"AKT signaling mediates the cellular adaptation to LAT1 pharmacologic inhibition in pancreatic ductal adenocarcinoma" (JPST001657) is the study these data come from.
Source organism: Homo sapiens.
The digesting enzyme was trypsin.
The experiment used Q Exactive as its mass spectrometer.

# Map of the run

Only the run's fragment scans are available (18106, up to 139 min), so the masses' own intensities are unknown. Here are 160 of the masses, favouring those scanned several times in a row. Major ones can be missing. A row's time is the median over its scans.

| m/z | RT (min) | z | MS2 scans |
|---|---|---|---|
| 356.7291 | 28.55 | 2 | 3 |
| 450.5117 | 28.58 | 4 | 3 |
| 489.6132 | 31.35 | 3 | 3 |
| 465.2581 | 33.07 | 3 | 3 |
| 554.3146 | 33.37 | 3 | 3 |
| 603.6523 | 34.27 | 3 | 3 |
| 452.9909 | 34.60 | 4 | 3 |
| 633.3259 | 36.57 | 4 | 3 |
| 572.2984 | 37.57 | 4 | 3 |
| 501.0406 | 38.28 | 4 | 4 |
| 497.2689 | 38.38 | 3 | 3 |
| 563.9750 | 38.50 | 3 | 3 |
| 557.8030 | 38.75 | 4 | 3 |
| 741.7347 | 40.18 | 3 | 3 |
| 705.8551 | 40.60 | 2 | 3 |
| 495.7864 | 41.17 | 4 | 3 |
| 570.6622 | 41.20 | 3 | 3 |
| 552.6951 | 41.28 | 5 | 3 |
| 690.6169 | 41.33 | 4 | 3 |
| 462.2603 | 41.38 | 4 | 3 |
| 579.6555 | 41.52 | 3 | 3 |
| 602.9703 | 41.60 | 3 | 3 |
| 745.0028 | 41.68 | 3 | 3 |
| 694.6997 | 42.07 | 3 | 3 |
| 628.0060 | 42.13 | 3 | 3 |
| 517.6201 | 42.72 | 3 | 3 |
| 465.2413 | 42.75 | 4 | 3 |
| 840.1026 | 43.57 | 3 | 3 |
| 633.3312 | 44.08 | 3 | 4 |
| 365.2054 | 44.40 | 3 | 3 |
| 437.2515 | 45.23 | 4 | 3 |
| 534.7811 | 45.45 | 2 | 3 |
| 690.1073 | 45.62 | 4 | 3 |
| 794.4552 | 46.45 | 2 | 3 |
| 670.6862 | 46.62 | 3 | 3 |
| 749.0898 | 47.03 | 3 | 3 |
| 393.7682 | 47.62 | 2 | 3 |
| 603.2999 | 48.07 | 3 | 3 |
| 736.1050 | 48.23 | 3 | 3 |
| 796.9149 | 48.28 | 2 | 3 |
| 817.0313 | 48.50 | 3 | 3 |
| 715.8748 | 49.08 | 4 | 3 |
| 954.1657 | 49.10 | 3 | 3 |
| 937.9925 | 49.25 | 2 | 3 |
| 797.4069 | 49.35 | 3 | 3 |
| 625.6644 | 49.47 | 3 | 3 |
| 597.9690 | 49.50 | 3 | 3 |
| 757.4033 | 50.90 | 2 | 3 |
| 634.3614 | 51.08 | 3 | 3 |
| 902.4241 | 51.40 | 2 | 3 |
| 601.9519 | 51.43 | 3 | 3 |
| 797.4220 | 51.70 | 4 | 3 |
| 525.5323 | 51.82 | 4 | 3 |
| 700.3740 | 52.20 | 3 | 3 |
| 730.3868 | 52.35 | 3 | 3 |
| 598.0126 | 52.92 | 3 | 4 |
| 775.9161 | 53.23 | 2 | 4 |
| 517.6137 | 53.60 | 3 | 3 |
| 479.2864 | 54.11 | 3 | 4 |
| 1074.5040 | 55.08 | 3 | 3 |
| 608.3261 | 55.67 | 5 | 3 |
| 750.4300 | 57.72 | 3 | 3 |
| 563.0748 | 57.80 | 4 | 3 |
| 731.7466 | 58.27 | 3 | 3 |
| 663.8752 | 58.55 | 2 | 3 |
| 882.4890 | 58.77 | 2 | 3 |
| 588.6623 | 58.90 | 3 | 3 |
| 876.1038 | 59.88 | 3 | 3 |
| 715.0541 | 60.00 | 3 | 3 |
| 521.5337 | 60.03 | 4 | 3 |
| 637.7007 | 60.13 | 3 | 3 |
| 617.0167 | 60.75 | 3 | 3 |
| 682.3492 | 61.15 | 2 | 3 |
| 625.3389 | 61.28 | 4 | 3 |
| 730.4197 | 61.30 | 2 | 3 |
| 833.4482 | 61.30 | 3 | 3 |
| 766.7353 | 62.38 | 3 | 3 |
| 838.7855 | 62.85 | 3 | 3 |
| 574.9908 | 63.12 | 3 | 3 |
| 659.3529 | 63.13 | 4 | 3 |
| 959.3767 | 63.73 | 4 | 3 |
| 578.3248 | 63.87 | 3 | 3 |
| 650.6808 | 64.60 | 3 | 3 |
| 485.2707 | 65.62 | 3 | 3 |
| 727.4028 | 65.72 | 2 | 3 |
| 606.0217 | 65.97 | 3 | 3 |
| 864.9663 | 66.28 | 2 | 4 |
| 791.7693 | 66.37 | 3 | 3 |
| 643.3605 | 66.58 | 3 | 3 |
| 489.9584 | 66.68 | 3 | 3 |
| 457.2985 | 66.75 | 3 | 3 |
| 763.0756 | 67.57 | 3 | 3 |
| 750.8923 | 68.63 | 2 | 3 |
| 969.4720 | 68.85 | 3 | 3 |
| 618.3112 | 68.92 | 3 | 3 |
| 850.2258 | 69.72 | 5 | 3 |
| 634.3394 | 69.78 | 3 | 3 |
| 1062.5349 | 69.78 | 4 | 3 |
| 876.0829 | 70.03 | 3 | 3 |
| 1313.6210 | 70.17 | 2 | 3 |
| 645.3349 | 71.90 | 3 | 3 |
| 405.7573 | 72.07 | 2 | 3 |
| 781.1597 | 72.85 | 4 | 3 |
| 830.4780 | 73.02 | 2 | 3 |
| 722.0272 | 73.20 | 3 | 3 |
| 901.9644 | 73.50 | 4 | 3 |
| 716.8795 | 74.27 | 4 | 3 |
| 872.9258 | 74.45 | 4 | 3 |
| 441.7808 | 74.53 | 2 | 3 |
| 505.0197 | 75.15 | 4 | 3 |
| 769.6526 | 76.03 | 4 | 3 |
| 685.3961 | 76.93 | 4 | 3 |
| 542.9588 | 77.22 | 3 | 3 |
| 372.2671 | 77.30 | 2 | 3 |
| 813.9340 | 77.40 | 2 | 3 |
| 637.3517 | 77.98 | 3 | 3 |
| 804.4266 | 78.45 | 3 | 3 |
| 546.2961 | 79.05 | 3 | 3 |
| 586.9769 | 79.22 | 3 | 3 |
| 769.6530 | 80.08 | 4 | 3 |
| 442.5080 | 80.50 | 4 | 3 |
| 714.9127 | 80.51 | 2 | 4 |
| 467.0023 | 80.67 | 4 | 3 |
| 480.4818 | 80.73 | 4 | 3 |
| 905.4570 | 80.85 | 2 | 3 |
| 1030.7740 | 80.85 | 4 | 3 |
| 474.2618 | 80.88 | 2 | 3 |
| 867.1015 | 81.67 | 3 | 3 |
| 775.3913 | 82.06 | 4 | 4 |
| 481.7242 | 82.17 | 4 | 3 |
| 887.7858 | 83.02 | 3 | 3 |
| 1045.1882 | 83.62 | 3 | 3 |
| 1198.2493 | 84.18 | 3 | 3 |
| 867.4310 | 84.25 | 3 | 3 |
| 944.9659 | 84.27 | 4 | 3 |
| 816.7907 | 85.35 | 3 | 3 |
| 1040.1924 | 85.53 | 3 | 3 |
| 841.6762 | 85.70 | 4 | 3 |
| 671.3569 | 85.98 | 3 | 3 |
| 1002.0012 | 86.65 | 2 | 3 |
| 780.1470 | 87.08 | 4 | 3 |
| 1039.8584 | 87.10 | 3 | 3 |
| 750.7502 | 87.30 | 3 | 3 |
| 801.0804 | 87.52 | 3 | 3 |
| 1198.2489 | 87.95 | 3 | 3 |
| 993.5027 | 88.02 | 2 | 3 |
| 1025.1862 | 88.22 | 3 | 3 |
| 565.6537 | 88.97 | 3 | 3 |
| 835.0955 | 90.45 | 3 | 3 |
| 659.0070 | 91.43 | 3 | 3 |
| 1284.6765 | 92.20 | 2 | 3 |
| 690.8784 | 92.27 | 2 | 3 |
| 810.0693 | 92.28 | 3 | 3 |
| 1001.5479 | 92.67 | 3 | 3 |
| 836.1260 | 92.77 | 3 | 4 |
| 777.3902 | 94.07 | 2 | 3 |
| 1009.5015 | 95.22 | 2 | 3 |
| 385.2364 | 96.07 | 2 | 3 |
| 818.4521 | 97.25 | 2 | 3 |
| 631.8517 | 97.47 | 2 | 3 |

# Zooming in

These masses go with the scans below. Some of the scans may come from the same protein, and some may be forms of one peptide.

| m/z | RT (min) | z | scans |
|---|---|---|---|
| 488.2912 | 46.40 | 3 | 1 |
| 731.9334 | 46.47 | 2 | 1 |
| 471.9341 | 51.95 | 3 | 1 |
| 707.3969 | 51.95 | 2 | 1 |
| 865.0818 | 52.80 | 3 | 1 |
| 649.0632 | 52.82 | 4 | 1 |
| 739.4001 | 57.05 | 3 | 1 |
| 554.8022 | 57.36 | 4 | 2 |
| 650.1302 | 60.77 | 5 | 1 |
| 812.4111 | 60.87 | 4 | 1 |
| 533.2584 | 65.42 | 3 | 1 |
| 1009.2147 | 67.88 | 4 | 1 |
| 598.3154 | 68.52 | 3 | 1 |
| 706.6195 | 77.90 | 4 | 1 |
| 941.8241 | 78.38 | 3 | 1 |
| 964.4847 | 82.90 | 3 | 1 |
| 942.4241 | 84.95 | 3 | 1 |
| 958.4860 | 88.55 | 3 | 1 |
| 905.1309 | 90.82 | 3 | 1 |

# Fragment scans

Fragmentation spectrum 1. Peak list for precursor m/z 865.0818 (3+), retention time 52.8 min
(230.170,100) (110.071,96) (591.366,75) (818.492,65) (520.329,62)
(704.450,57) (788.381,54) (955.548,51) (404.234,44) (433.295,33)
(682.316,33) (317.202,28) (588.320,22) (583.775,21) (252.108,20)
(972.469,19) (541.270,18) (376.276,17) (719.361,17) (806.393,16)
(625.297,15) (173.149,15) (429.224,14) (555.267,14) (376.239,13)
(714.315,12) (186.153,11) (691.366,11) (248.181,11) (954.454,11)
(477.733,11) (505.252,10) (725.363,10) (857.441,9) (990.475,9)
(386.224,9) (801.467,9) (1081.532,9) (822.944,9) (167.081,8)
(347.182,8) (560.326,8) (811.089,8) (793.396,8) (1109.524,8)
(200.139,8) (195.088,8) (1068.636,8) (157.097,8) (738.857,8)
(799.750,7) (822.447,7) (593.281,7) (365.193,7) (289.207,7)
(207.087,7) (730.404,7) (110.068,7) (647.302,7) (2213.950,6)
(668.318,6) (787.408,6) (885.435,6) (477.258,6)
Fragment assignments: 376.276 y1 +K[TMT6plex], 433.295 y2 +G, 520.329 y3 +S, 591.366 y4 +A, 704.450 y5 +L, 818.492 y6 +N, 955.548 y7 +H, 1068.636 y8 +I, 317.202 b1 +[TMT6plex]-S, 404.234 b2 +S, 588.320 b4 +PS, 719.361 b5 +M, 806.393 b6 +S, 801.467 y6-NH3, 386.224 b2-H2O, 788.381 b6-H2O, 885.435 b7-H2O, 972.469 b8-H3PO4, 1109.524 b9-H3PO4, 555.267 b9-H3PO4²⁺, 583.775 b10-H3PO4²⁺, 714.315 b12-H3PO4²⁺, 289.207 a1, 376.239 a2, 560.326 a4, 691.366 a5, 195.088 internal HG, 252.108 internal HN, 365.193 internal NIH, 110.071 Imm-H, 230.170 tag ion
Best hit: [TMT6plex]-SSPSMSPS[Phospho]HGM[Oxidation]NIHNLASGK[TMT6plex]
ID confidence: fairly high
Other candidates: [TMT6plex]-SSPSMS[Phospho]PSHGM[Oxidation]NIHNLASGK[TMT6plex] (very low)
The peaks do not settle the modification site.
Protein: Ran-binding protein 9 (RANBP9, Q96S59)

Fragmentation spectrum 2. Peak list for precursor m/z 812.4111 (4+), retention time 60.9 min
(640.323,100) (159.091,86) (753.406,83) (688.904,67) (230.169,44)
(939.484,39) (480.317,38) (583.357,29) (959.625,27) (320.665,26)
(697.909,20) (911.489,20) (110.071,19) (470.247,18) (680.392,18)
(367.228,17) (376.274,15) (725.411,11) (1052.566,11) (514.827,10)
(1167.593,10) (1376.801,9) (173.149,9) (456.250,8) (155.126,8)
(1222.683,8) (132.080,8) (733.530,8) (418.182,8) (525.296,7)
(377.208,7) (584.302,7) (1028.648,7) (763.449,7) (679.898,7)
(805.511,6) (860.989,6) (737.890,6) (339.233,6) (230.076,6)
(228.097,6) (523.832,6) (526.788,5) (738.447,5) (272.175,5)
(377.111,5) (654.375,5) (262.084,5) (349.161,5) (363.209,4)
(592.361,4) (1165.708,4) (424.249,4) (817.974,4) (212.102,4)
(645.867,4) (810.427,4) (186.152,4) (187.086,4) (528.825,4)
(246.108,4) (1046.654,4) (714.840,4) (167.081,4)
Fragment assignments: 376.274 y1 +K[TMT6plex], 733.530 y2 +K[TMT6plex], 959.625 y4 +PE, 480.317 y4²⁺, 737.890 y8²⁺, 367.228 b1 +[TMT6plex]-H, 424.249 b2 +G, 525.296 b3 +T, 640.323 b4 +D, 320.665 b4²⁺, 753.406 b5 +L, 377.208 b5²⁺, 939.484 b6 +W, 470.247 b6²⁺, 1052.566 b7 +I, 526.788 b7²⁺, 1167.593 b8 +D, 584.302 b8²⁺, 714.840 b10²⁺ +NM[Oxidation], 1028.648 y5-H3PO4, 514.827 y5-H3PO4²⁺, 1165.708 y6-H3PO4, 583.357 y6-H3PO4²⁺, 1376.801 y8-H3PO4, 688.904 y8-H3PO4²⁺, 860.989 y12-H3PO4²⁺, 339.233 a1, 725.411 a5, 911.489 a6, 212.102 internal PN, 228.097 internal SSA-H2O, 230.076 internal DN, 246.108 internal SSA, 262.084 internal NM[Oxidation], 349.161 internal PNH, 377.111 internal DNM[Oxidation], 110.071 Imm-H, 159.091 Imm-W, 230.169 tag ion
Best hit: [TMT6plex]-HGTDLWIDNM[Oxidation]SSAVPNHS[Phospho]PEK[TMT6plex]K[TMT6plex]
ID confidence: high
Protein: ADP-ribosylation factor GTPase-activating protein 2 (ARFGAP2, Q8N6H7)

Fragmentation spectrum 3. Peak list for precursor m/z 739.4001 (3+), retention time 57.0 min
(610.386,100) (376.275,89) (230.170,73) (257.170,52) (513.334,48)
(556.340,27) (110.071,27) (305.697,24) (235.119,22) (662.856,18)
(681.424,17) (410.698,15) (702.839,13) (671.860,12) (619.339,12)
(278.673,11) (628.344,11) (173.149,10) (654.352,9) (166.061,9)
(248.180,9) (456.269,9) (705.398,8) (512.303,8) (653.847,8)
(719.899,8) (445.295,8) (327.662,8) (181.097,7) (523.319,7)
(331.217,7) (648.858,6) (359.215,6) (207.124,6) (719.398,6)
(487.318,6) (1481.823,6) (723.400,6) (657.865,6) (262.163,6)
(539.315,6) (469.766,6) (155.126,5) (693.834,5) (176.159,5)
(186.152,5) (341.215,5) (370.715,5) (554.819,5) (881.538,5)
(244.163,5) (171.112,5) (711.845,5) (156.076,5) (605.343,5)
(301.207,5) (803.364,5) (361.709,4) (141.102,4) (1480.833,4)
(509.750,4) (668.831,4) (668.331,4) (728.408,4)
Fragment assignments: 376.275 y1 +K[TMT6plex], 513.334 y2 +H, 257.170 y2²⁺, 610.386 y3 +P, 305.697 y3²⁺, 681.424 y4 +A, 341.215 y4²⁺, 881.538 y6 +SL, 331.217 b1 +[TMT6plex]-T, 487.318 b2 +R, 244.163 b2²⁺, 327.662 b3²⁺ +S[Phospho], 668.331 b10²⁺, 711.845 b11²⁺ +S, 556.340 b3-H3PO4, 278.673 b3-H3PO4²⁺, 370.715 b5-H3PO4²⁺, 410.698 b5-H2O²⁺, 469.766 b7-H3PO4²⁺, 509.750 b7-H2O²⁺, 554.819 b9-H3PO4²⁺, 619.339 b10-H3PO4²⁺, 662.856 b11-H3PO4²⁺, 702.839 b11-H2O²⁺, 719.398 b12-H3PO4²⁺, 171.112 internal LG, 207.124 internal PH-CO, 235.119 internal PH, 110.071 Imm-H, 230.170 tag ion, 668.831 b10²⁺ isotope, 719.899 b12-H3PO4²⁺ isotope
Best hit: [TMT6plex]-TRS[Phospho]PSPTLGESLAPHK[TMT6plex]
ID confidence: high
Protein: Pleckstrin homology-like domain family B member 1 (PHLDB1, Q86UU1)

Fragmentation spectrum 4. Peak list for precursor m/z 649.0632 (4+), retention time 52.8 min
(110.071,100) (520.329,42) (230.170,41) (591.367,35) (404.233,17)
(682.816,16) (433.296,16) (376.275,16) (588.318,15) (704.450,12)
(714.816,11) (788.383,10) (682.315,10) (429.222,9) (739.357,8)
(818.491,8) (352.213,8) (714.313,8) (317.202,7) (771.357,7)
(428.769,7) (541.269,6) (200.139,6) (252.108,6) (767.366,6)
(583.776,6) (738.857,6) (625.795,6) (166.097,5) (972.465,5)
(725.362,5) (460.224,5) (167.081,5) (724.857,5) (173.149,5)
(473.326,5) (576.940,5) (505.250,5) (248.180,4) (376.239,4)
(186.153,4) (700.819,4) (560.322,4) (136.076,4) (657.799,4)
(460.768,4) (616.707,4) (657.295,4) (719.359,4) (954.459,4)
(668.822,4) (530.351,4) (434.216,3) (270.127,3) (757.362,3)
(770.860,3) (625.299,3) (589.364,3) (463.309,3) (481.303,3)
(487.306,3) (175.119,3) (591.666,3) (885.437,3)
The same neutral mass as scan 1, at another charge and at about the same time. The peaks in common include scan 1's b4, b5, y1, y2, y3, y4, y5 and y6.
Fragment assignments: 376.275 y1 +K[TMT6plex], 433.296 y2 +G, 520.329 y3 +S, 591.367 y4 +A, 704.450 y5 +L, 818.491 y6 +N, 317.202 b1 +[TMT6plex]-S, 404.233 b2 +S, 588.318 b4 +PS, 719.359 b5 +M, 788.383 b6-H2O, 885.437 b7-H2O, 972.465 b8-H3PO4, 583.776 b10-H3PO4²⁺, 657.295 b11-H3PO4²⁺, 714.313 b12-H3PO4²⁺, 770.860 b13-H3PO4²⁺, 376.239 a2, 560.322 a4, 252.108 internal HN, 110.071 Imm-H, 230.170 tag ion, 657.799 b11-H3PO4²⁺ isotope, 714.816 b12-H3PO4²⁺ isotope
Best hit: [TMT6plex]-SSPSMSPS[Phospho]HGM[Oxidation]NIHNLASGK[TMT6plex]
ID confidence: high
Protein: Ran-binding protein 9 (RANBP9, Q96S59)

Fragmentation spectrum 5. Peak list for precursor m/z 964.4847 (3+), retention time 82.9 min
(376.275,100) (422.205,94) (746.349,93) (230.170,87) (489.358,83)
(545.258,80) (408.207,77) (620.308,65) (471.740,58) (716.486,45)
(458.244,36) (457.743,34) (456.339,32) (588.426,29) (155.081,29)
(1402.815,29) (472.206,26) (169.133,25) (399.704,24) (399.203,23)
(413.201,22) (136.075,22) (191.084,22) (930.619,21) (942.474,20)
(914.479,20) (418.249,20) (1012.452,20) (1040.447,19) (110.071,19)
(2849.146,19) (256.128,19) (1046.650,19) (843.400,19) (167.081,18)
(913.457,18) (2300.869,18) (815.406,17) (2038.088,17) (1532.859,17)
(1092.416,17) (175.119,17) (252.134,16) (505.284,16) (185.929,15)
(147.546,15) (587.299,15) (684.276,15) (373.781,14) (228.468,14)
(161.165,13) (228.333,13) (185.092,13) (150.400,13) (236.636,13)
Fragment assignments: 376.275 y1 +K[TMT6plex], 489.358 y2 +L, 588.426 y3 +V, 716.486 y4 +Q, 930.619 y6 +TI, 1532.859 y12, 418.249 b2 +[TMT6plex]-ST, 505.284 b3 +S, 620.308 b4 +D, 1040.447 b8, 746.349 b6-H3PO4, 843.400 b7-H3PO4, 942.474 b8-H3PO4, 1012.452 a8, 256.128 internal PGT, 399.203 internal AVMP, 472.206 internal PGTTD, 230.170 tag ion
Best hit: [TMT6plex]-STSDGS[Phospho]PVM[Oxidation]AVMPGTTDTIQVLK[TMT6plex] at M+2
ID confidence: fairly high
Other candidates: [TMT6plex]-STSDGS[Phospho]PVMAVM[Oxidation]PGTTDTIQVLK[TMT6plex] at M+2 (very low)
The peaks do not settle the modification site.
Protein: Endoribonuclease Dicer (DICER1, Q9UPY3)

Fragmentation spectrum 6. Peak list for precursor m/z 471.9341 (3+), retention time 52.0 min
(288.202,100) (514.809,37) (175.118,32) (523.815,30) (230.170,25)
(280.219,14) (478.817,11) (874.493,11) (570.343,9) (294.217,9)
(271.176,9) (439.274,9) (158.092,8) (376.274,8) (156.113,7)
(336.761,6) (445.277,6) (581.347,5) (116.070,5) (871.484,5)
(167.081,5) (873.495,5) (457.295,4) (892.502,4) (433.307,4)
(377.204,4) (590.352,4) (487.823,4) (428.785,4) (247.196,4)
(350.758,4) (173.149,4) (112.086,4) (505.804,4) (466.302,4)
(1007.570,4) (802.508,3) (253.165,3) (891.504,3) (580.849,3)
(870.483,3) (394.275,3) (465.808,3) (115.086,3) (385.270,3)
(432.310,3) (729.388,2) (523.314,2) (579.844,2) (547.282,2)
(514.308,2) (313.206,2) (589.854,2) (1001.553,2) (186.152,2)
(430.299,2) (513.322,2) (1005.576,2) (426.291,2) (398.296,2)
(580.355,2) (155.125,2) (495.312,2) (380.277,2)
Fragment assignments: 175.118 y1 +R, 288.202 y2 +L, 547.282 y5 +SGD, 294.217 b1²⁺ +[TMT6plex]-K[TMT6plex], 350.758 b2²⁺ +L, 158.092 y1-NH3, 271.176 y2-NH3, 729.388 y7-H3PO4, 385.270 b3-H3PO4²⁺, 428.785 b4-H3PO4²⁺, 457.295 b5-H3PO4²⁺, 514.809 b6-H3PO4²⁺, 439.274 p-H3PO4³⁺, 112.086 Imm-R-NH3, 230.170 tag ion
Best hit: [TMT6plex]-K[TMT6plex]LS[Phospho]SGDLR
ID confidence: fairly high
Protein: Pleckstrin homology-like domain family B member 1 (PHLDB1, Q86UU1)

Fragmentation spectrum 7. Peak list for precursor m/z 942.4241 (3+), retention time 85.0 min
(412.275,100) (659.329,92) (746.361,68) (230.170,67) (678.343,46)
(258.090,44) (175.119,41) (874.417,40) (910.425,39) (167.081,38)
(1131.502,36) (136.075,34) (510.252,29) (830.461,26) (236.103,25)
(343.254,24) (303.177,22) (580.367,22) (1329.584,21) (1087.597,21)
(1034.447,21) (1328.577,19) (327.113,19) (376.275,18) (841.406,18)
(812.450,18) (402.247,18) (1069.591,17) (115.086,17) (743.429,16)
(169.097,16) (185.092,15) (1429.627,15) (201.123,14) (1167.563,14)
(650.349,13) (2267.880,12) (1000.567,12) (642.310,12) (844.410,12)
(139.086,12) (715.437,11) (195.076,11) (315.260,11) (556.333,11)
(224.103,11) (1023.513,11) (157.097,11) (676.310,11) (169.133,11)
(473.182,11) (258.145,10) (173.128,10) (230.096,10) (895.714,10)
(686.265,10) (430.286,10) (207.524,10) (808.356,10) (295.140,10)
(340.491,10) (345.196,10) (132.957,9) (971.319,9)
Fragment assignments: 175.119 y1 +R, 303.177 y2 +Q, 402.247 y3 +V, 659.329 y5 +PC[Carbamidomethyl], 746.361 y6 +S, 874.417 y7 +Q, 1034.447 y8 +C[Carbamidomethyl], 1131.502 y9 +P, 343.254 b1 +[TMT6plex]-L, 510.252 b2 +S[Phospho], 678.343 b4 +PA, 841.406 b5 +Y, 1328.577 y12-H3PO4, 1429.627 y13-H3PO4, 412.275 b2-H3PO4, 580.367 b4-H3PO4, 743.429 b5-H3PO4, 830.461 b6-H3PO4, 910.425 b6-H2O, 1023.513 b7-H2O, 1000.567 b8-H3PO4, 1087.597 b9-H3PO4, 1167.563 b9-H2O, 315.260 a1, 650.349 a4, 157.097 internal SP-CO, 167.081 internal SP-H2O, 169.097 internal PA, 173.128 internal SL-CO, 185.092 internal SP, 201.123 internal SL, 230.096 internal PC[Carbamidomethyl]-CO, 258.090 internal PC[Carbamidomethyl], 258.145 internal SLG, 473.182 internal PC[Carbamidomethyl]QS, 136.075 Imm-Y, 230.170 tag ion, 1329.584 y12-H3PO4 isotope
Best hit: [TMT6plex]-LS[Phospho]PAYSLGSLTGAS[Phospho]PC[Carbamidomethyl]QSPC[Carbamidomethyl]VQR
ID confidence: high
Protein: Pleckstrin homology-like domain family B member 1 (PHLDB1, Q86UU1)

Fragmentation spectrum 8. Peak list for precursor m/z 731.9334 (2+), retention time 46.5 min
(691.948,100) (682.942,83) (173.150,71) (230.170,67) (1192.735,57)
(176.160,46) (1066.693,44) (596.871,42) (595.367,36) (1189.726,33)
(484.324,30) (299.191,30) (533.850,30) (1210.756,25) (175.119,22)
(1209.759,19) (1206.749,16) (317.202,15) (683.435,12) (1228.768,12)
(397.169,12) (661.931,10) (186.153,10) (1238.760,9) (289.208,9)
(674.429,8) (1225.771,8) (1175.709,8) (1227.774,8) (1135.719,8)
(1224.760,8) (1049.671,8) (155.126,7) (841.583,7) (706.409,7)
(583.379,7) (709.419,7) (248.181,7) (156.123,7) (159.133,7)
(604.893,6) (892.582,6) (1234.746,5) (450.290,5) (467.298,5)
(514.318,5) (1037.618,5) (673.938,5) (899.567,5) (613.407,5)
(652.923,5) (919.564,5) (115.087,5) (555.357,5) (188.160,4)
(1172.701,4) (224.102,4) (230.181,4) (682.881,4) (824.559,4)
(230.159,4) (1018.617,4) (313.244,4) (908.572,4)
Fragment assignments: 175.119 y1 +R, 484.324 y4 +PIV, 841.583 y5 +K[TMT6plex], 1066.693 y7 +PQ, 533.850 y7²⁺, 397.169 b1 +[TMT6plex]-S[Phospho], 467.298 y4-NH3, 824.559 y5-NH3, 1049.671 y7-NH3, 682.942 p-H3PO4²⁺, 583.379 internal PQK[TMT6plex], 892.582 internal PQK[TMT6plex]PIV, 230.170 tag ion
Best hit: [TMT6plex]-S[Phospho]PQK[TMT6plex]PIVR
ID confidence: high
Protein: Serine/threonine-protein kinase B-raf (BRAF, P15056)

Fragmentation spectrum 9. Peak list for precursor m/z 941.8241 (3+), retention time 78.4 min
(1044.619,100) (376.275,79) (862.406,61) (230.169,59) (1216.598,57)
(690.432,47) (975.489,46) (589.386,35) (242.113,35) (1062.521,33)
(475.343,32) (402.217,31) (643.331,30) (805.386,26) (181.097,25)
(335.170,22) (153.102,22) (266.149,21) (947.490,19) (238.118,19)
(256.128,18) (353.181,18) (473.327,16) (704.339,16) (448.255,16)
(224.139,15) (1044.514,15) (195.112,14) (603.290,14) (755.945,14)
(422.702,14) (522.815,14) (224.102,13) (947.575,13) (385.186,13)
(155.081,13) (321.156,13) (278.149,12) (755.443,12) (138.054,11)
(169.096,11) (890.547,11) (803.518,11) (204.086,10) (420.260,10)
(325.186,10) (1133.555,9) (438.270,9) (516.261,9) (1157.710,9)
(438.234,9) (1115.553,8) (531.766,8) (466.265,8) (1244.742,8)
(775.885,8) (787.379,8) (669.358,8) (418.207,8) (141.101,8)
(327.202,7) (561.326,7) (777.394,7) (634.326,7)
Fragment assignments: 376.275 y1 +K[TMT6plex], 475.343 y2 +V, 589.386 y3 +N, 690.432 y4 +T, 803.518 y5 +L, 890.547 y6 +S, 947.575 y7 +G, 1044.619 y8 +P, 522.815 y8²⁺, 1157.710 y9 +L, 1244.742 y10 +S, 755.443 y13²⁺ +PPA, 402.217 b2 +[TMT6plex]-GD, 516.261 b4 +GG, 603.290 b5 +S, 704.339 b6 +T, 805.386 b7 +T, 862.406 b8 +G, 975.489 b9 +L, 1062.521 b10 +S, 1133.555 b11 +A, 787.379 b7-H2O, 1044.514 b10-H2O, 1115.553 b11-H2O, 1216.598 b12-H3PO4, 777.394 a7, 947.490 a9, 141.101 internal PA-CO, 155.081 internal PG, 169.096 internal PA, 195.112 internal PP, 224.102 internal PGS-H2O, 238.118 internal PAS-H2O, 242.113 internal PGS, 256.128 internal PAS, 266.149 internal PPA, 353.181 internal PPAS, 466.265 internal PPASL, 230.169 tag ion, 755.945 y13²⁺ isotope
Best hit: [TMT6plex]-GDGGSTTGLSAT[Phospho]PPASLPGSLTNVK[TMT6plex]
ID confidence: high
Protein: Serine/threonine-protein kinase B-raf (BRAF, P15056)

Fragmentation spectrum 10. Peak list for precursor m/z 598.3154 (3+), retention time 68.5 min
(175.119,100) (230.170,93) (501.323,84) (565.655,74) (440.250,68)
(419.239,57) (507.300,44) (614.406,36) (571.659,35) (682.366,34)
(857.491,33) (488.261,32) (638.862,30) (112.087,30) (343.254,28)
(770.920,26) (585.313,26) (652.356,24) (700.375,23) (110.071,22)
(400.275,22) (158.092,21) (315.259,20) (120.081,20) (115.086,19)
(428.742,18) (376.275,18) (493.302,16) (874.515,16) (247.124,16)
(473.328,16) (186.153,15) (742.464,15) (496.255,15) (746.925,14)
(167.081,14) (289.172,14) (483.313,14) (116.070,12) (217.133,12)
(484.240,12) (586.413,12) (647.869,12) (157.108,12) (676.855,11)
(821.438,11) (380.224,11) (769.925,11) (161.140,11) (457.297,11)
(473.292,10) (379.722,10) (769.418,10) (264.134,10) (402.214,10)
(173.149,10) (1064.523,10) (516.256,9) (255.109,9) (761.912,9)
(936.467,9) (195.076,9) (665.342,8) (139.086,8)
Fragment assignments: 175.119 y1 +R, 419.239 y3 +PF, 343.254 b1 +[TMT6plex]-I, 400.275 b2 +G, 501.323 b3 +T, 614.406 b4 +L, 742.464 b5 +Q, 857.491 b6 +D, 507.300 b7²⁺ +R, 157.108 y1-H2O, 158.092 y1-NH3, 402.214 y3-NH3, 488.261 y4-H3PO4, 585.313 y5-H3PO4, 682.366 y6-H3PO4, 676.855 y12-H3PO4²⁺, 483.313 b3-H2O, 638.862 b10-H3PO4²⁺, 315.259 a1, 473.328 a3, 586.413 a4, 565.655 p-H3PO4³⁺, 112.087 Imm-R-NH3, 120.081 Imm-F, 230.170 tag ion
Best hit: [TMT6plex]-IGTLQDRPPS[Phospho]PFR
ID confidence: high
Protein: Pleckstrin homology-like domain family B member 1 (PHLDB1, Q86UU1)

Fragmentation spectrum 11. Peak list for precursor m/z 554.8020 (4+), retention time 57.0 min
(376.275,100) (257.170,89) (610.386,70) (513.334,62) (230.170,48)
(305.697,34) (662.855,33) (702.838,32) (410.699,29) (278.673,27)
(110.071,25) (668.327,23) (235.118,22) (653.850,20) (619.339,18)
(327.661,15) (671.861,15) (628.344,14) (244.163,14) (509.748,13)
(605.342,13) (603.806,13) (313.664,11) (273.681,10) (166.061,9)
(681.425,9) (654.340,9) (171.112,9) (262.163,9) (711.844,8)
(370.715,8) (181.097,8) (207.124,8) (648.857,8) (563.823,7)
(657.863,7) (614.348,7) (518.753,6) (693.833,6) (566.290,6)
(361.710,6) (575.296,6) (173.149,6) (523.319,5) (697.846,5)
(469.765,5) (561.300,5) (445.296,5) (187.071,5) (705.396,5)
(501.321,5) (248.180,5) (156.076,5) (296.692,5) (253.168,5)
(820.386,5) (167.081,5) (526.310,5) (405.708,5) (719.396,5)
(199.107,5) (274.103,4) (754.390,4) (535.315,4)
Same neutral mass as scan 3, at another charge and at about the same time. The peaks in common include that scan's b10²⁺, b11²⁺, y1, y2, y2²⁺, y3, y3²⁺ and y4.
Fragment assignments: 376.275 y1 +K[TMT6plex], 513.334 y2 +H, 257.170 y2²⁺, 610.386 y3 +P, 305.697 y3²⁺, 681.425 y4 +A, 244.163 b2²⁺ +[TMT6plex]-TR, 327.661 b3²⁺ +S[Phospho], 518.753 b7²⁺, 575.296 b8²⁺ +L, 603.806 b9²⁺ +G, 668.327 b10²⁺ +E, 711.844 b11²⁺ +S, 278.673 b3-H3PO4²⁺, 820.386 b5-H2O, 370.715 b5-H3PO4²⁺, 410.699 b5-H2O²⁺, 469.765 b7-H3PO4²⁺, 509.748 b7-H2O²⁺, 526.310 b8-H3PO4²⁺, 566.290 b8-H2O²⁺, 619.339 b10-H3PO4²⁺, 662.855 b11-H3PO4²⁺, 702.838 b11-H2O²⁺, 719.396 b12-H3PO4²⁺, 171.112 internal LG, 181.097 internal PT-H2O, 187.071 internal GE, 199.107 internal PT, 207.124 internal PH-CO, 235.118 internal PH, 274.103 internal GES, 110.071 Imm-H, 230.170 tag ion
Best hit: [TMT6plex]-TRS[Phospho]PSPTLGESLAPHK[TMT6plex]
ID confidence: fairly high
Protein: Pleckstrin homology-like domain family B member 1 (PHLDB1, Q86UU1)

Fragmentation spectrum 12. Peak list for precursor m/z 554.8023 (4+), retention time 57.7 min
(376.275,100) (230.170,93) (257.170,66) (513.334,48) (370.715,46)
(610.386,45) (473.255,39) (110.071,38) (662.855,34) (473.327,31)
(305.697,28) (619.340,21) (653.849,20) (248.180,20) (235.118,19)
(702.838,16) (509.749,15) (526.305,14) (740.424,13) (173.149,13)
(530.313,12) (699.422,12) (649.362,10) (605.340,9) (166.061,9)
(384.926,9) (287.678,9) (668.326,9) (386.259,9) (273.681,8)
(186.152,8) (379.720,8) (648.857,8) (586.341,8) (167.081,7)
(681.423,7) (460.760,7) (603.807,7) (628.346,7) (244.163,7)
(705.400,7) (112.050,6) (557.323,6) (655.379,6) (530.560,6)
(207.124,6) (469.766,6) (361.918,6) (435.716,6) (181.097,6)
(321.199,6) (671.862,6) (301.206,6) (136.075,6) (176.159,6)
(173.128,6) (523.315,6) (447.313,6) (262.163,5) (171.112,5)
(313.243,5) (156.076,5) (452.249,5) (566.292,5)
Same precursor as scan 11. A modification may sit on another residue here, which would move the fragments between the two sites. Recurring here: that scan's b9²⁺, b10²⁺, y1, y2, y2²⁺, y3, y3²⁺ and y4.
Fragment assignments: 376.275 y1 +K[TMT6plex], 513.334 y2 +H, 257.170 y2²⁺, 610.386 y3 +P, 305.697 y3²⁺, 681.423 y4 +A, 244.163 b2²⁺ +[TMT6plex]-TR, 287.678 b3²⁺ +S, 603.807 b9²⁺, 668.326 b10²⁺ +E, 557.323 b3-NH3, 740.424 b5-H3PO4, 370.715 b5-H3PO4²⁺, 469.766 b7-H3PO4²⁺, 509.749 b7-H2O²⁺, 526.305 b8-H3PO4²⁺, 566.292 b8-H2O²⁺, 619.340 b10-H3PO4²⁺, 662.855 b11-H3PO4²⁺, 702.838 b11-H2O²⁺, 171.112 internal LG, 207.124 internal PH-CO, 235.118 internal PH, 110.071 Imm-H, 230.170 tag ion
Best hit: [TMT6plex]-TRSPS[Phospho]PTLGESLAPHK[TMT6plex]
ID confidence: fairly high
Protein: Pleckstrin homology-like domain family B member 1 (PHLDB1, Q86UU1)

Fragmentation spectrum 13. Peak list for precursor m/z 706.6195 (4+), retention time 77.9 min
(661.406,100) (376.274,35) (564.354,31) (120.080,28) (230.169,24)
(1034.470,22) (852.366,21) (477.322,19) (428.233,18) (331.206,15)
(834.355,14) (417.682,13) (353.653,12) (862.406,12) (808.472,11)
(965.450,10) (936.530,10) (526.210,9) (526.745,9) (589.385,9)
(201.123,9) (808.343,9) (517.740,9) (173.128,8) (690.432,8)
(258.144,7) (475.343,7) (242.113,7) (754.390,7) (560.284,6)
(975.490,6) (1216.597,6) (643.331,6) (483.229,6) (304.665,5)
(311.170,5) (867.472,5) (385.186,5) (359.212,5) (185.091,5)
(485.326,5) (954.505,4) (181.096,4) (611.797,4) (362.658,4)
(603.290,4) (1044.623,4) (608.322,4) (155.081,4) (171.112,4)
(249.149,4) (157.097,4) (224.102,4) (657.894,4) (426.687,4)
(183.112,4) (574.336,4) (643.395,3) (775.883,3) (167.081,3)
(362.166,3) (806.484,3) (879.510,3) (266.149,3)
Same neutral mass as scan 9, at another charge and at about the same time. Recurring here: scan 9's b5, b8, b9, y1, y2, y3, y4 and y8.
Fragment assignments: 376.274 y1 +K[TMT6plex], 475.343 y2 +V, 589.385 y3 +N, 690.432 y4 +T, 1044.623 y8, 603.290 b5, 862.406 b8 +TTG, 975.490 b9 +L, 1216.597 b12-H3PO4, 230.169 tag ion
Best hit: [TMT6plex]-GDGGSTTGLSAT[Phospho]PPASLPGSLTNVK[TMT6plex]
ID confidence: medium
Other candidates: [TMT6plex]-GDGGSTTGLS[Phospho]ATPPASLPGSLTNVK[TMT6plex] (very low); [TMT6plex]-GDGGSTTGLSATPPAS[Phospho]LPGSLTNVK[TMT6plex] (very low)
The peaks do not settle the modification site.
Protein: Serine/threonine-protein kinase B-raf (BRAF, P15056)

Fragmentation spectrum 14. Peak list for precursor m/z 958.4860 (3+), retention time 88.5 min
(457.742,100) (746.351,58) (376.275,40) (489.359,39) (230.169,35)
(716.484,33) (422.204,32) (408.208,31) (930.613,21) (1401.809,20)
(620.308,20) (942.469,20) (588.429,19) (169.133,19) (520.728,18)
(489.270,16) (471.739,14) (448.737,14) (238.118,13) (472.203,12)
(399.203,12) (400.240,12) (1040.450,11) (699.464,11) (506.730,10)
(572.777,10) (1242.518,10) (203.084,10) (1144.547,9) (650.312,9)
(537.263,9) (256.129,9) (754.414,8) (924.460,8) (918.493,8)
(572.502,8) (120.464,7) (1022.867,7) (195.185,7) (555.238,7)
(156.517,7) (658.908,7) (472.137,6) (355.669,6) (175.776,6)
Fragment assignments: 376.275 y1 +K[TMT6plex], 489.359 y2 +L, 588.429 y3 +V, 716.484 y4 +Q, 930.613 y6 +TI, 1401.809 y11, 620.308 b4, 1040.450 b8, 1242.518 b10 +MA, 699.464 y4-NH3, 400.240 b2-H2O, 746.351 b6-H3PO4, 942.469 b8-H3PO4, 1144.547 b10-H3PO4, 203.084 internal MA, 238.118 internal PGT-H2O, 256.129 internal PGT, 399.203 internal PVMA, 472.203 internal PGTTD, 230.169 tag ion
Best hit: [TMT6plex]-STSDGS[Phospho]PVMAVMPGTTDTIQVLK[TMT6plex]
ID confidence: fairly high
Protein: Endoribonuclease Dicer (DICER1, Q9UPY3)

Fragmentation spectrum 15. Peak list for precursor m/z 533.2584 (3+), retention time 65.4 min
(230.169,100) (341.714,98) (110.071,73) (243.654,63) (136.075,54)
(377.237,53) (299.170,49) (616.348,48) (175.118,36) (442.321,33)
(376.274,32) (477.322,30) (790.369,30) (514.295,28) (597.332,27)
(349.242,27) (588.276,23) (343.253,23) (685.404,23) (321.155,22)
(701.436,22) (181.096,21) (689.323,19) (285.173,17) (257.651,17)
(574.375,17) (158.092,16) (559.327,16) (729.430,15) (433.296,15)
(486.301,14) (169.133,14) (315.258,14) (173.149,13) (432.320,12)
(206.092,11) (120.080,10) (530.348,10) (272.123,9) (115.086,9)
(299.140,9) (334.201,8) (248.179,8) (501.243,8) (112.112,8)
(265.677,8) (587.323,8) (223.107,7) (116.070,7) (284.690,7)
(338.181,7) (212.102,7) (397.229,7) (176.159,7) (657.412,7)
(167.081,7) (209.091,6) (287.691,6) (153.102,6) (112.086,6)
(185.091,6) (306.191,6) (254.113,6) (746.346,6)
Fragment assignments: 175.118 y1 +R, 338.181 y2 +Y, 501.243 y3 +Y, 588.276 y4 +S, 689.323 y5 +T, 790.369 y6 +T, 377.237 b1 +[TMT6plex]-F, 514.295 b2 +H, 257.651 b2²⁺, 158.092 y1-NH3, 321.155 y2-NH3, 597.332 b3-H3PO4, 299.170 b3-H3PO4²⁺, 349.242 a1, 486.301 a2, 110.071 Imm-H, 112.086 Imm-R-NH3, 120.080 Imm-F, 136.075 Imm-Y, 230.169 tag ion
Best hit: [TMT6plex]-FHT[Phospho]ITTSYYR
ID confidence: high
Protein: Ras-related protein Rab-10 (RAB10, P61026)

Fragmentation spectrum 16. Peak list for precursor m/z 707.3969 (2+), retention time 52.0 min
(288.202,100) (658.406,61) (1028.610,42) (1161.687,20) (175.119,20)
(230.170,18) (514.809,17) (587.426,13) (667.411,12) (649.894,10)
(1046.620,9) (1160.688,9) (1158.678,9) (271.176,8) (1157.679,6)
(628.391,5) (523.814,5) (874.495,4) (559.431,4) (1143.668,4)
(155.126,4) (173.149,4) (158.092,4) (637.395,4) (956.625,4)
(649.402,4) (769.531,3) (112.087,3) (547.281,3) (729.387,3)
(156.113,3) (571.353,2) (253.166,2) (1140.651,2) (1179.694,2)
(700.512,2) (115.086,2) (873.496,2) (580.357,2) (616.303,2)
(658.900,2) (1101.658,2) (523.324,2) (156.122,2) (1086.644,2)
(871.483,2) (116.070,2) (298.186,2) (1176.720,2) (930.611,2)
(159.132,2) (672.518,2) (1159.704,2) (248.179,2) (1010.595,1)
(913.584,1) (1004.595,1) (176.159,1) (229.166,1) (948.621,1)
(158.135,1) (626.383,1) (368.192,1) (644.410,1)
Same neutral mass as scan 6, at another charge and at about the same time. Shared peaks include that scan's y1, y2 and y5.
Fragment assignments: 175.119 y1 +R, 288.202 y2 +L, 547.281 y5 +SGD, 587.426 b1 +[TMT6plex]-K[TMT6plex], 700.512 b2 +L, 158.092 y1-NH3, 271.176 y2-NH3, 616.303 y6-H3PO4, 729.387 y7-H3PO4, 769.531 b3-H3PO4, 913.584 b5-H3PO4, 1028.610 b6-H3PO4, 514.809 b6-H3PO4²⁺, 571.353 b7-H3PO4²⁺, 559.431 a1, 672.518 a2, 658.406 p-H3PO4²⁺, 112.087 Imm-R-NH3, 230.170 tag ion
Best hit: [TMT6plex]-K[TMT6plex]LS[Phospho]SGDLR
ID confidence: high
Protein: Pleckstrin homology-like domain family B member 1 (PHLDB1, Q86UU1)

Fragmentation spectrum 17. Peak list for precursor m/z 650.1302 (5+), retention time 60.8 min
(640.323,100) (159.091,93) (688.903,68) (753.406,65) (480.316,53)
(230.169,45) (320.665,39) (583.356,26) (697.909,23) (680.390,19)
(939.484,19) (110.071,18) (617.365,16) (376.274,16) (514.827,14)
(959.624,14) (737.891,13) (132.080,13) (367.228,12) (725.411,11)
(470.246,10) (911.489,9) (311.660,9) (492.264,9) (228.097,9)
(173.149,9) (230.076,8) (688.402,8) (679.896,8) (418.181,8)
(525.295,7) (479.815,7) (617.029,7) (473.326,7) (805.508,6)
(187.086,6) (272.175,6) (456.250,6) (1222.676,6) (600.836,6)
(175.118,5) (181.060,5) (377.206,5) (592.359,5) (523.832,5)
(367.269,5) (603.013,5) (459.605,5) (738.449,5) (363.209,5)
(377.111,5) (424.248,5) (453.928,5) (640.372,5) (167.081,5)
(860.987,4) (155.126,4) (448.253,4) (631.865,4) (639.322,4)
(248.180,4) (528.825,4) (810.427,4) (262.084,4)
The same neutral mass as scan 2, at another charge and at about the same time. The peaks in common include scan 2's b5, b5²⁺, b6, b6²⁺, y1, y4, y4²⁺ and y8²⁺.
Fragment assignments: 376.274 y1 +K[TMT6plex], 367.269 y2²⁺ +K[TMT6plex], 959.624 y4 +PE, 480.316 y4²⁺, 737.891 y8²⁺, 492.264 y8³⁺, 367.228 b1 +[TMT6plex]-H, 424.248 b2 +G, 525.295 b3 +T, 640.323 b4 +D, 320.665 b4²⁺, 753.406 b5 +L, 377.206 b5²⁺, 939.484 b6 +W, 470.246 b6²⁺, 514.827 y5-H3PO4²⁺, 583.356 y6-H3PO4²⁺, 640.372 y7-H3PO4²⁺, 688.903 y8-H3PO4²⁺, 860.987 y12-H3PO4²⁺, 311.660 b4-H2O²⁺, 725.411 a5, 911.489 a6, 230.076 internal DN, 262.084 internal NM[Oxidation], 377.111 internal DNM[Oxidation], 110.071 Imm-H, 159.091 Imm-W, 230.169 tag ion
Best hit: [TMT6plex]-HGTDLWIDNM[Oxidation]SSAVPNHS[Phospho]PEK[TMT6plex]K[TMT6plex]
ID confidence: high
Protein: ADP-ribosylation factor GTPase-activating protein 2 (ARFGAP2, Q8N6H7)

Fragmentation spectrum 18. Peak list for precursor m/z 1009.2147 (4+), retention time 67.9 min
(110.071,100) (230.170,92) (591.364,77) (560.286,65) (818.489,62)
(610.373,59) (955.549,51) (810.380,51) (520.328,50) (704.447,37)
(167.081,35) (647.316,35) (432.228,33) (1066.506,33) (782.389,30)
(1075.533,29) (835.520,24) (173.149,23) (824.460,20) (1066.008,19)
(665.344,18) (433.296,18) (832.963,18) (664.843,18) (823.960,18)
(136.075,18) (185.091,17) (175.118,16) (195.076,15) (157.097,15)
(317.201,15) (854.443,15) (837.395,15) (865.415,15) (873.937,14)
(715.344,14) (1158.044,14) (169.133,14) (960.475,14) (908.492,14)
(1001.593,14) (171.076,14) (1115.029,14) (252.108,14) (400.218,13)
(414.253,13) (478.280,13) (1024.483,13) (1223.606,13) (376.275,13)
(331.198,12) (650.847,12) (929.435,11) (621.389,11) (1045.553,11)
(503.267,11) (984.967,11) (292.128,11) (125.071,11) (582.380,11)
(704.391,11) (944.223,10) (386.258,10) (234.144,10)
Compared with scan 4, this peptide measures about 1440.61 Da heavier. The peaks in common include that scan's b1, y1, y2, y3, y4, y5 and y6.
Fragment assignments: 376.275 y1 +K[TMT6plex], 433.296 y2 +G, 520.328 y3 +S, 591.364 y4 +A, 704.447 y5 +L, 818.489 y6 +N, 955.549 y7 +H, 478.280 y7²⁺, 854.443 y14²⁺, 317.201 b1 +[TMT6plex]-S, 560.286 b3 +QD, 647.316 b4 +S, 810.380 b5 +Y, 929.435 y15-NH3²⁺, 664.843 b10-H3PO4²⁺, 873.937 b14-H3PO4²⁺, 782.389 a5, 157.097 internal SP-CO, 167.081 internal SP-H2O, 185.091 internal SP, 252.108 internal HN, 110.071 Imm-H, 136.075 Imm-Y, 230.170 tag ion, 665.344 b10-H3PO4²⁺ isotope
Best hit: [TMT6plex]-SQDSYPVS[Phospho]PRPFSSPSMS[Phospho]PSHGM[Oxidation]NIHNLASGK[TMT6plex]
ID confidence: low
Other candidates: [TMT6plex]-SQDSYPVS[Phospho]PRPFSS[Phospho]PSMSPSHGM[Oxidation]NIHNLASGK[TMT6plex] (very low); [TMT6plex]-SQDSYPVS[Phospho]PRPFSSPS[Phospho]MSPSHGM[Oxidation]NIHNLASGK[TMT6plex] (very low)
The peaks do not settle the modification site.
Protein: Ran-binding protein 9 (RANBP9, Q96S59), if the peptide is right

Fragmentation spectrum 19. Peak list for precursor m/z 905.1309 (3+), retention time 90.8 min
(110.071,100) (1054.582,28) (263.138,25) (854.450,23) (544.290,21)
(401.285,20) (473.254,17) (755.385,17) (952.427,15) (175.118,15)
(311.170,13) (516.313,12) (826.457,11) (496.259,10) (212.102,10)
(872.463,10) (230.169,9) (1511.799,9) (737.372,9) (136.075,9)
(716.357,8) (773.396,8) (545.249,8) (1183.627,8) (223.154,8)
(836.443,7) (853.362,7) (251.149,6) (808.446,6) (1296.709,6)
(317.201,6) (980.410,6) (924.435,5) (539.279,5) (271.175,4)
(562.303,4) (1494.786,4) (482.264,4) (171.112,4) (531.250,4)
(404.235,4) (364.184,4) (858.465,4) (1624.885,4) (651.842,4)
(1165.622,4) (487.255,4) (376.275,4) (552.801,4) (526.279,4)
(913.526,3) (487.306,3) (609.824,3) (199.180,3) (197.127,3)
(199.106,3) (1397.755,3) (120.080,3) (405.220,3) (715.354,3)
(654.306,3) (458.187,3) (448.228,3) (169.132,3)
Fragment assignments: 175.118 y1 +R, 401.285 y3 +LI, 516.313 y4 +D, 858.465 y7 +NID, 1054.582 y9 +PV, 1183.627 y10 +E, 1296.709 y11 +I, 1397.755 y12 +T, 1511.799 y13 +N, 1624.885 y14 +I, 317.201 b1 +[TMT6plex]-S, 404.235 b2 +S, 853.362 b6, 952.427 b7 +V, 545.249 b8²⁺ +H, 271.175 y2-NH3, 1165.622 y10-H2O, 1494.786 y13-NH3, 473.254 b3-H3PO4, 544.290 b4-H3PO4, 755.385 b6-H3PO4, 854.450 b7-H3PO4, 496.259 b8-H3PO4²⁺, 552.801 b9-H3PO4²⁺, 609.824 b10-H3PO4²⁺, 924.435 a7, 872.463 p-H3PO4³⁺, 169.132 internal PV-CO, 197.127 internal PV, 212.102 internal PN, 223.154 internal HI-CO, 251.149 internal HI, 311.170 internal PNV, 448.228 internal PNVH, 458.187 internal NIDD, 539.279 internal PVNID, 654.306 internal PVNIDD, 110.071 Imm-H, 230.169 tag ion
Best hit: [TMT6plex]-SSS[Phospho]APNVHINTIEPVNIDDLIR
ID confidence: fairly high
Protein: Serine/threonine-protein kinase B-raf (BRAF, P15056)

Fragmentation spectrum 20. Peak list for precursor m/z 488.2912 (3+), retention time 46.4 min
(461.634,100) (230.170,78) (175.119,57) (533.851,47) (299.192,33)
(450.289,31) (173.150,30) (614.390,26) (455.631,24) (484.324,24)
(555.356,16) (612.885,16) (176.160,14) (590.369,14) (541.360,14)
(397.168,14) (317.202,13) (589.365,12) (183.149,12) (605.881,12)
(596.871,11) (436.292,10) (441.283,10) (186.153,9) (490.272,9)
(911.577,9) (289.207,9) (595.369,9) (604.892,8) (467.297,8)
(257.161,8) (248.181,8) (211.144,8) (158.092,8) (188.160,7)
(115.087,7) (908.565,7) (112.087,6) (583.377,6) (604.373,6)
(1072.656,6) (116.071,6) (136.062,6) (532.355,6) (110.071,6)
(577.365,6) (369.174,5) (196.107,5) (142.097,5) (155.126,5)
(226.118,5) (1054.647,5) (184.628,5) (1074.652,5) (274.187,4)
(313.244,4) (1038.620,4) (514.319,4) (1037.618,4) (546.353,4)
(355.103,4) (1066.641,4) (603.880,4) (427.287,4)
The same neutral mass as scan 8, in a different charge state and at about the same time. Recurring here: scan 8's b1, y1, y4 and y7²⁺.
Fragment assignments: 175.119 y1 +R, 274.187 y2 +V, 484.324 y4 +PI, 533.851 y7²⁺ +PQK[TMT6plex], 397.168 b1 +[TMT6plex]-S[Phospho], 490.272 b4²⁺ +PQK[TMT6plex], 158.092 y1-NH3, 257.161 y2-NH3, 467.297 y4-NH3, 441.283 b4-H3PO4²⁺, 546.353 b6-H3PO4²⁺, 369.174 a1, 455.631 p-H3PO4³⁺, 583.377 internal PQK[TMT6plex], 112.087 Imm-R-NH3, 230.170 tag ion
Best hit: [TMT6plex]-S[Phospho]PQK[TMT6plex]PIVR
ID confidence: high
Protein: Serine/threonine-protein kinase B-raf (BRAF, P15056)

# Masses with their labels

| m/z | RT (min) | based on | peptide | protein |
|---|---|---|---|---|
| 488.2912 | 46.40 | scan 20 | [TMT6plex]-S[Phospho]PQK[TMT6plex]PIVR | BRAF |
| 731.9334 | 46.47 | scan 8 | [TMT6plex]-S[Phospho]PQK[TMT6plex]PIVR | BRAF |
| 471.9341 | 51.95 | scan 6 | [TMT6plex]-K[TMT6plex]LS[Phospho]SGDLR | PHLDB1 |
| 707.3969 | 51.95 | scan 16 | [TMT6plex]-K[TMT6plex]LS[Phospho]SGDLR | PHLDB1 |
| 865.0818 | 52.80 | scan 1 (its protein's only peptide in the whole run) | [TMT6plex]-SSPSMSPS[Phospho]HGM[Oxidation]NIHNLASGK[TMT6plex] (site uncertain) | RANBP9 (rests on one peptide) |
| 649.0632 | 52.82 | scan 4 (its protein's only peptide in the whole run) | [TMT6plex]-SSPSMSPS[Phospho]HGM[Oxidation]NIHNLASGK[TMT6plex] | RANBP9 (rests on one peptide) |
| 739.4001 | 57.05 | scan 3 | [TMT6plex]-TRS[Phospho]PSPTLGESLAPHK[TMT6plex] | PHLDB1 |
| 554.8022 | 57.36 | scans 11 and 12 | [TMT6plex]-TRSPS[Phospho]PTLGESLAPHK[TMT6plex] | PHLDB1 |
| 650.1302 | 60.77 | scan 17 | [TMT6plex]-HGTDLWIDNM[Oxidation]SSAVPNHS[Phospho]PEK[TMT6plex]K[TMT6plex] | ARFGAP2 |
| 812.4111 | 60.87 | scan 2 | [TMT6plex]-HGTDLWIDNM[Oxidation]SSAVPNHS[Phospho]PEK[TMT6plex]K[TMT6plex] | ARFGAP2 |
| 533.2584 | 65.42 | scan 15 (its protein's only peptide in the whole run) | [TMT6plex]-FHT[Phospho]ITTSYYR | RAB10 (rests on one peptide) |
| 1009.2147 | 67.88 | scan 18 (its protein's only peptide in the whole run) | [TMT6plex]-SQDSYPVS[Phospho]PRPFSSPSMS[Phospho]PSHGM[Oxidation]NIHNLASGK[TMT6plex] (uncertain) | RANBP9, if the peptide is right (rests on one peptide) |
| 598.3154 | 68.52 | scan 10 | [TMT6plex]-IGTLQDRPPS[Phospho]PFR | PHLDB1 |
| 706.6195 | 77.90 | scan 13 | [TMT6plex]-GDGGSTTGLSAT[Phospho]PPASLPGSLTNVK[TMT6plex] (site uncertain) | BRAF |
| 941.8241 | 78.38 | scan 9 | [TMT6plex]-GDGGSTTGLSAT[Phospho]PPASLPGSLTNVK[TMT6plex] | BRAF |
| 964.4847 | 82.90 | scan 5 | [TMT6plex]-STSDGS[Phospho]PVM[Oxidation]AVMPGTTDTIQVLK[TMT6plex] at M+2 (site uncertain) | DICER1 |
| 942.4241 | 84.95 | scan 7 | [TMT6plex]-LS[Phospho]PAYSLGSLTGAS[Phospho]PC[Carbamidomethyl]QSPC[Carbamidomethyl]VQR | PHLDB1 |
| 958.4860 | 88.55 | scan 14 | [TMT6plex]-STSDGS[Phospho]PVMAVMPGTTDTIQVLK[TMT6plex] | DICER1 |
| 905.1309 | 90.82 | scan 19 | [TMT6plex]-SSS[Phospho]APNVHINTIEPVNIDDLIR | BRAF |

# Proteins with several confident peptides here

- Scans 3, 6, 7, 10, 11, 12 and 16: 4 peptides of Pleckstrin homology-like domain family B member 1 (PHLDB1, Q86UU1). These scans cover residues 395-407, 516-531 and 538-568 of its 1377 residues.
- Scans 8, 9, 13, 19 and 20: 3 peptides of Serine/threonine-protein kinase B-raf (BRAF, P15056). These scans cover residues 151-158, 363-384 and 390-414 of its 766 residues.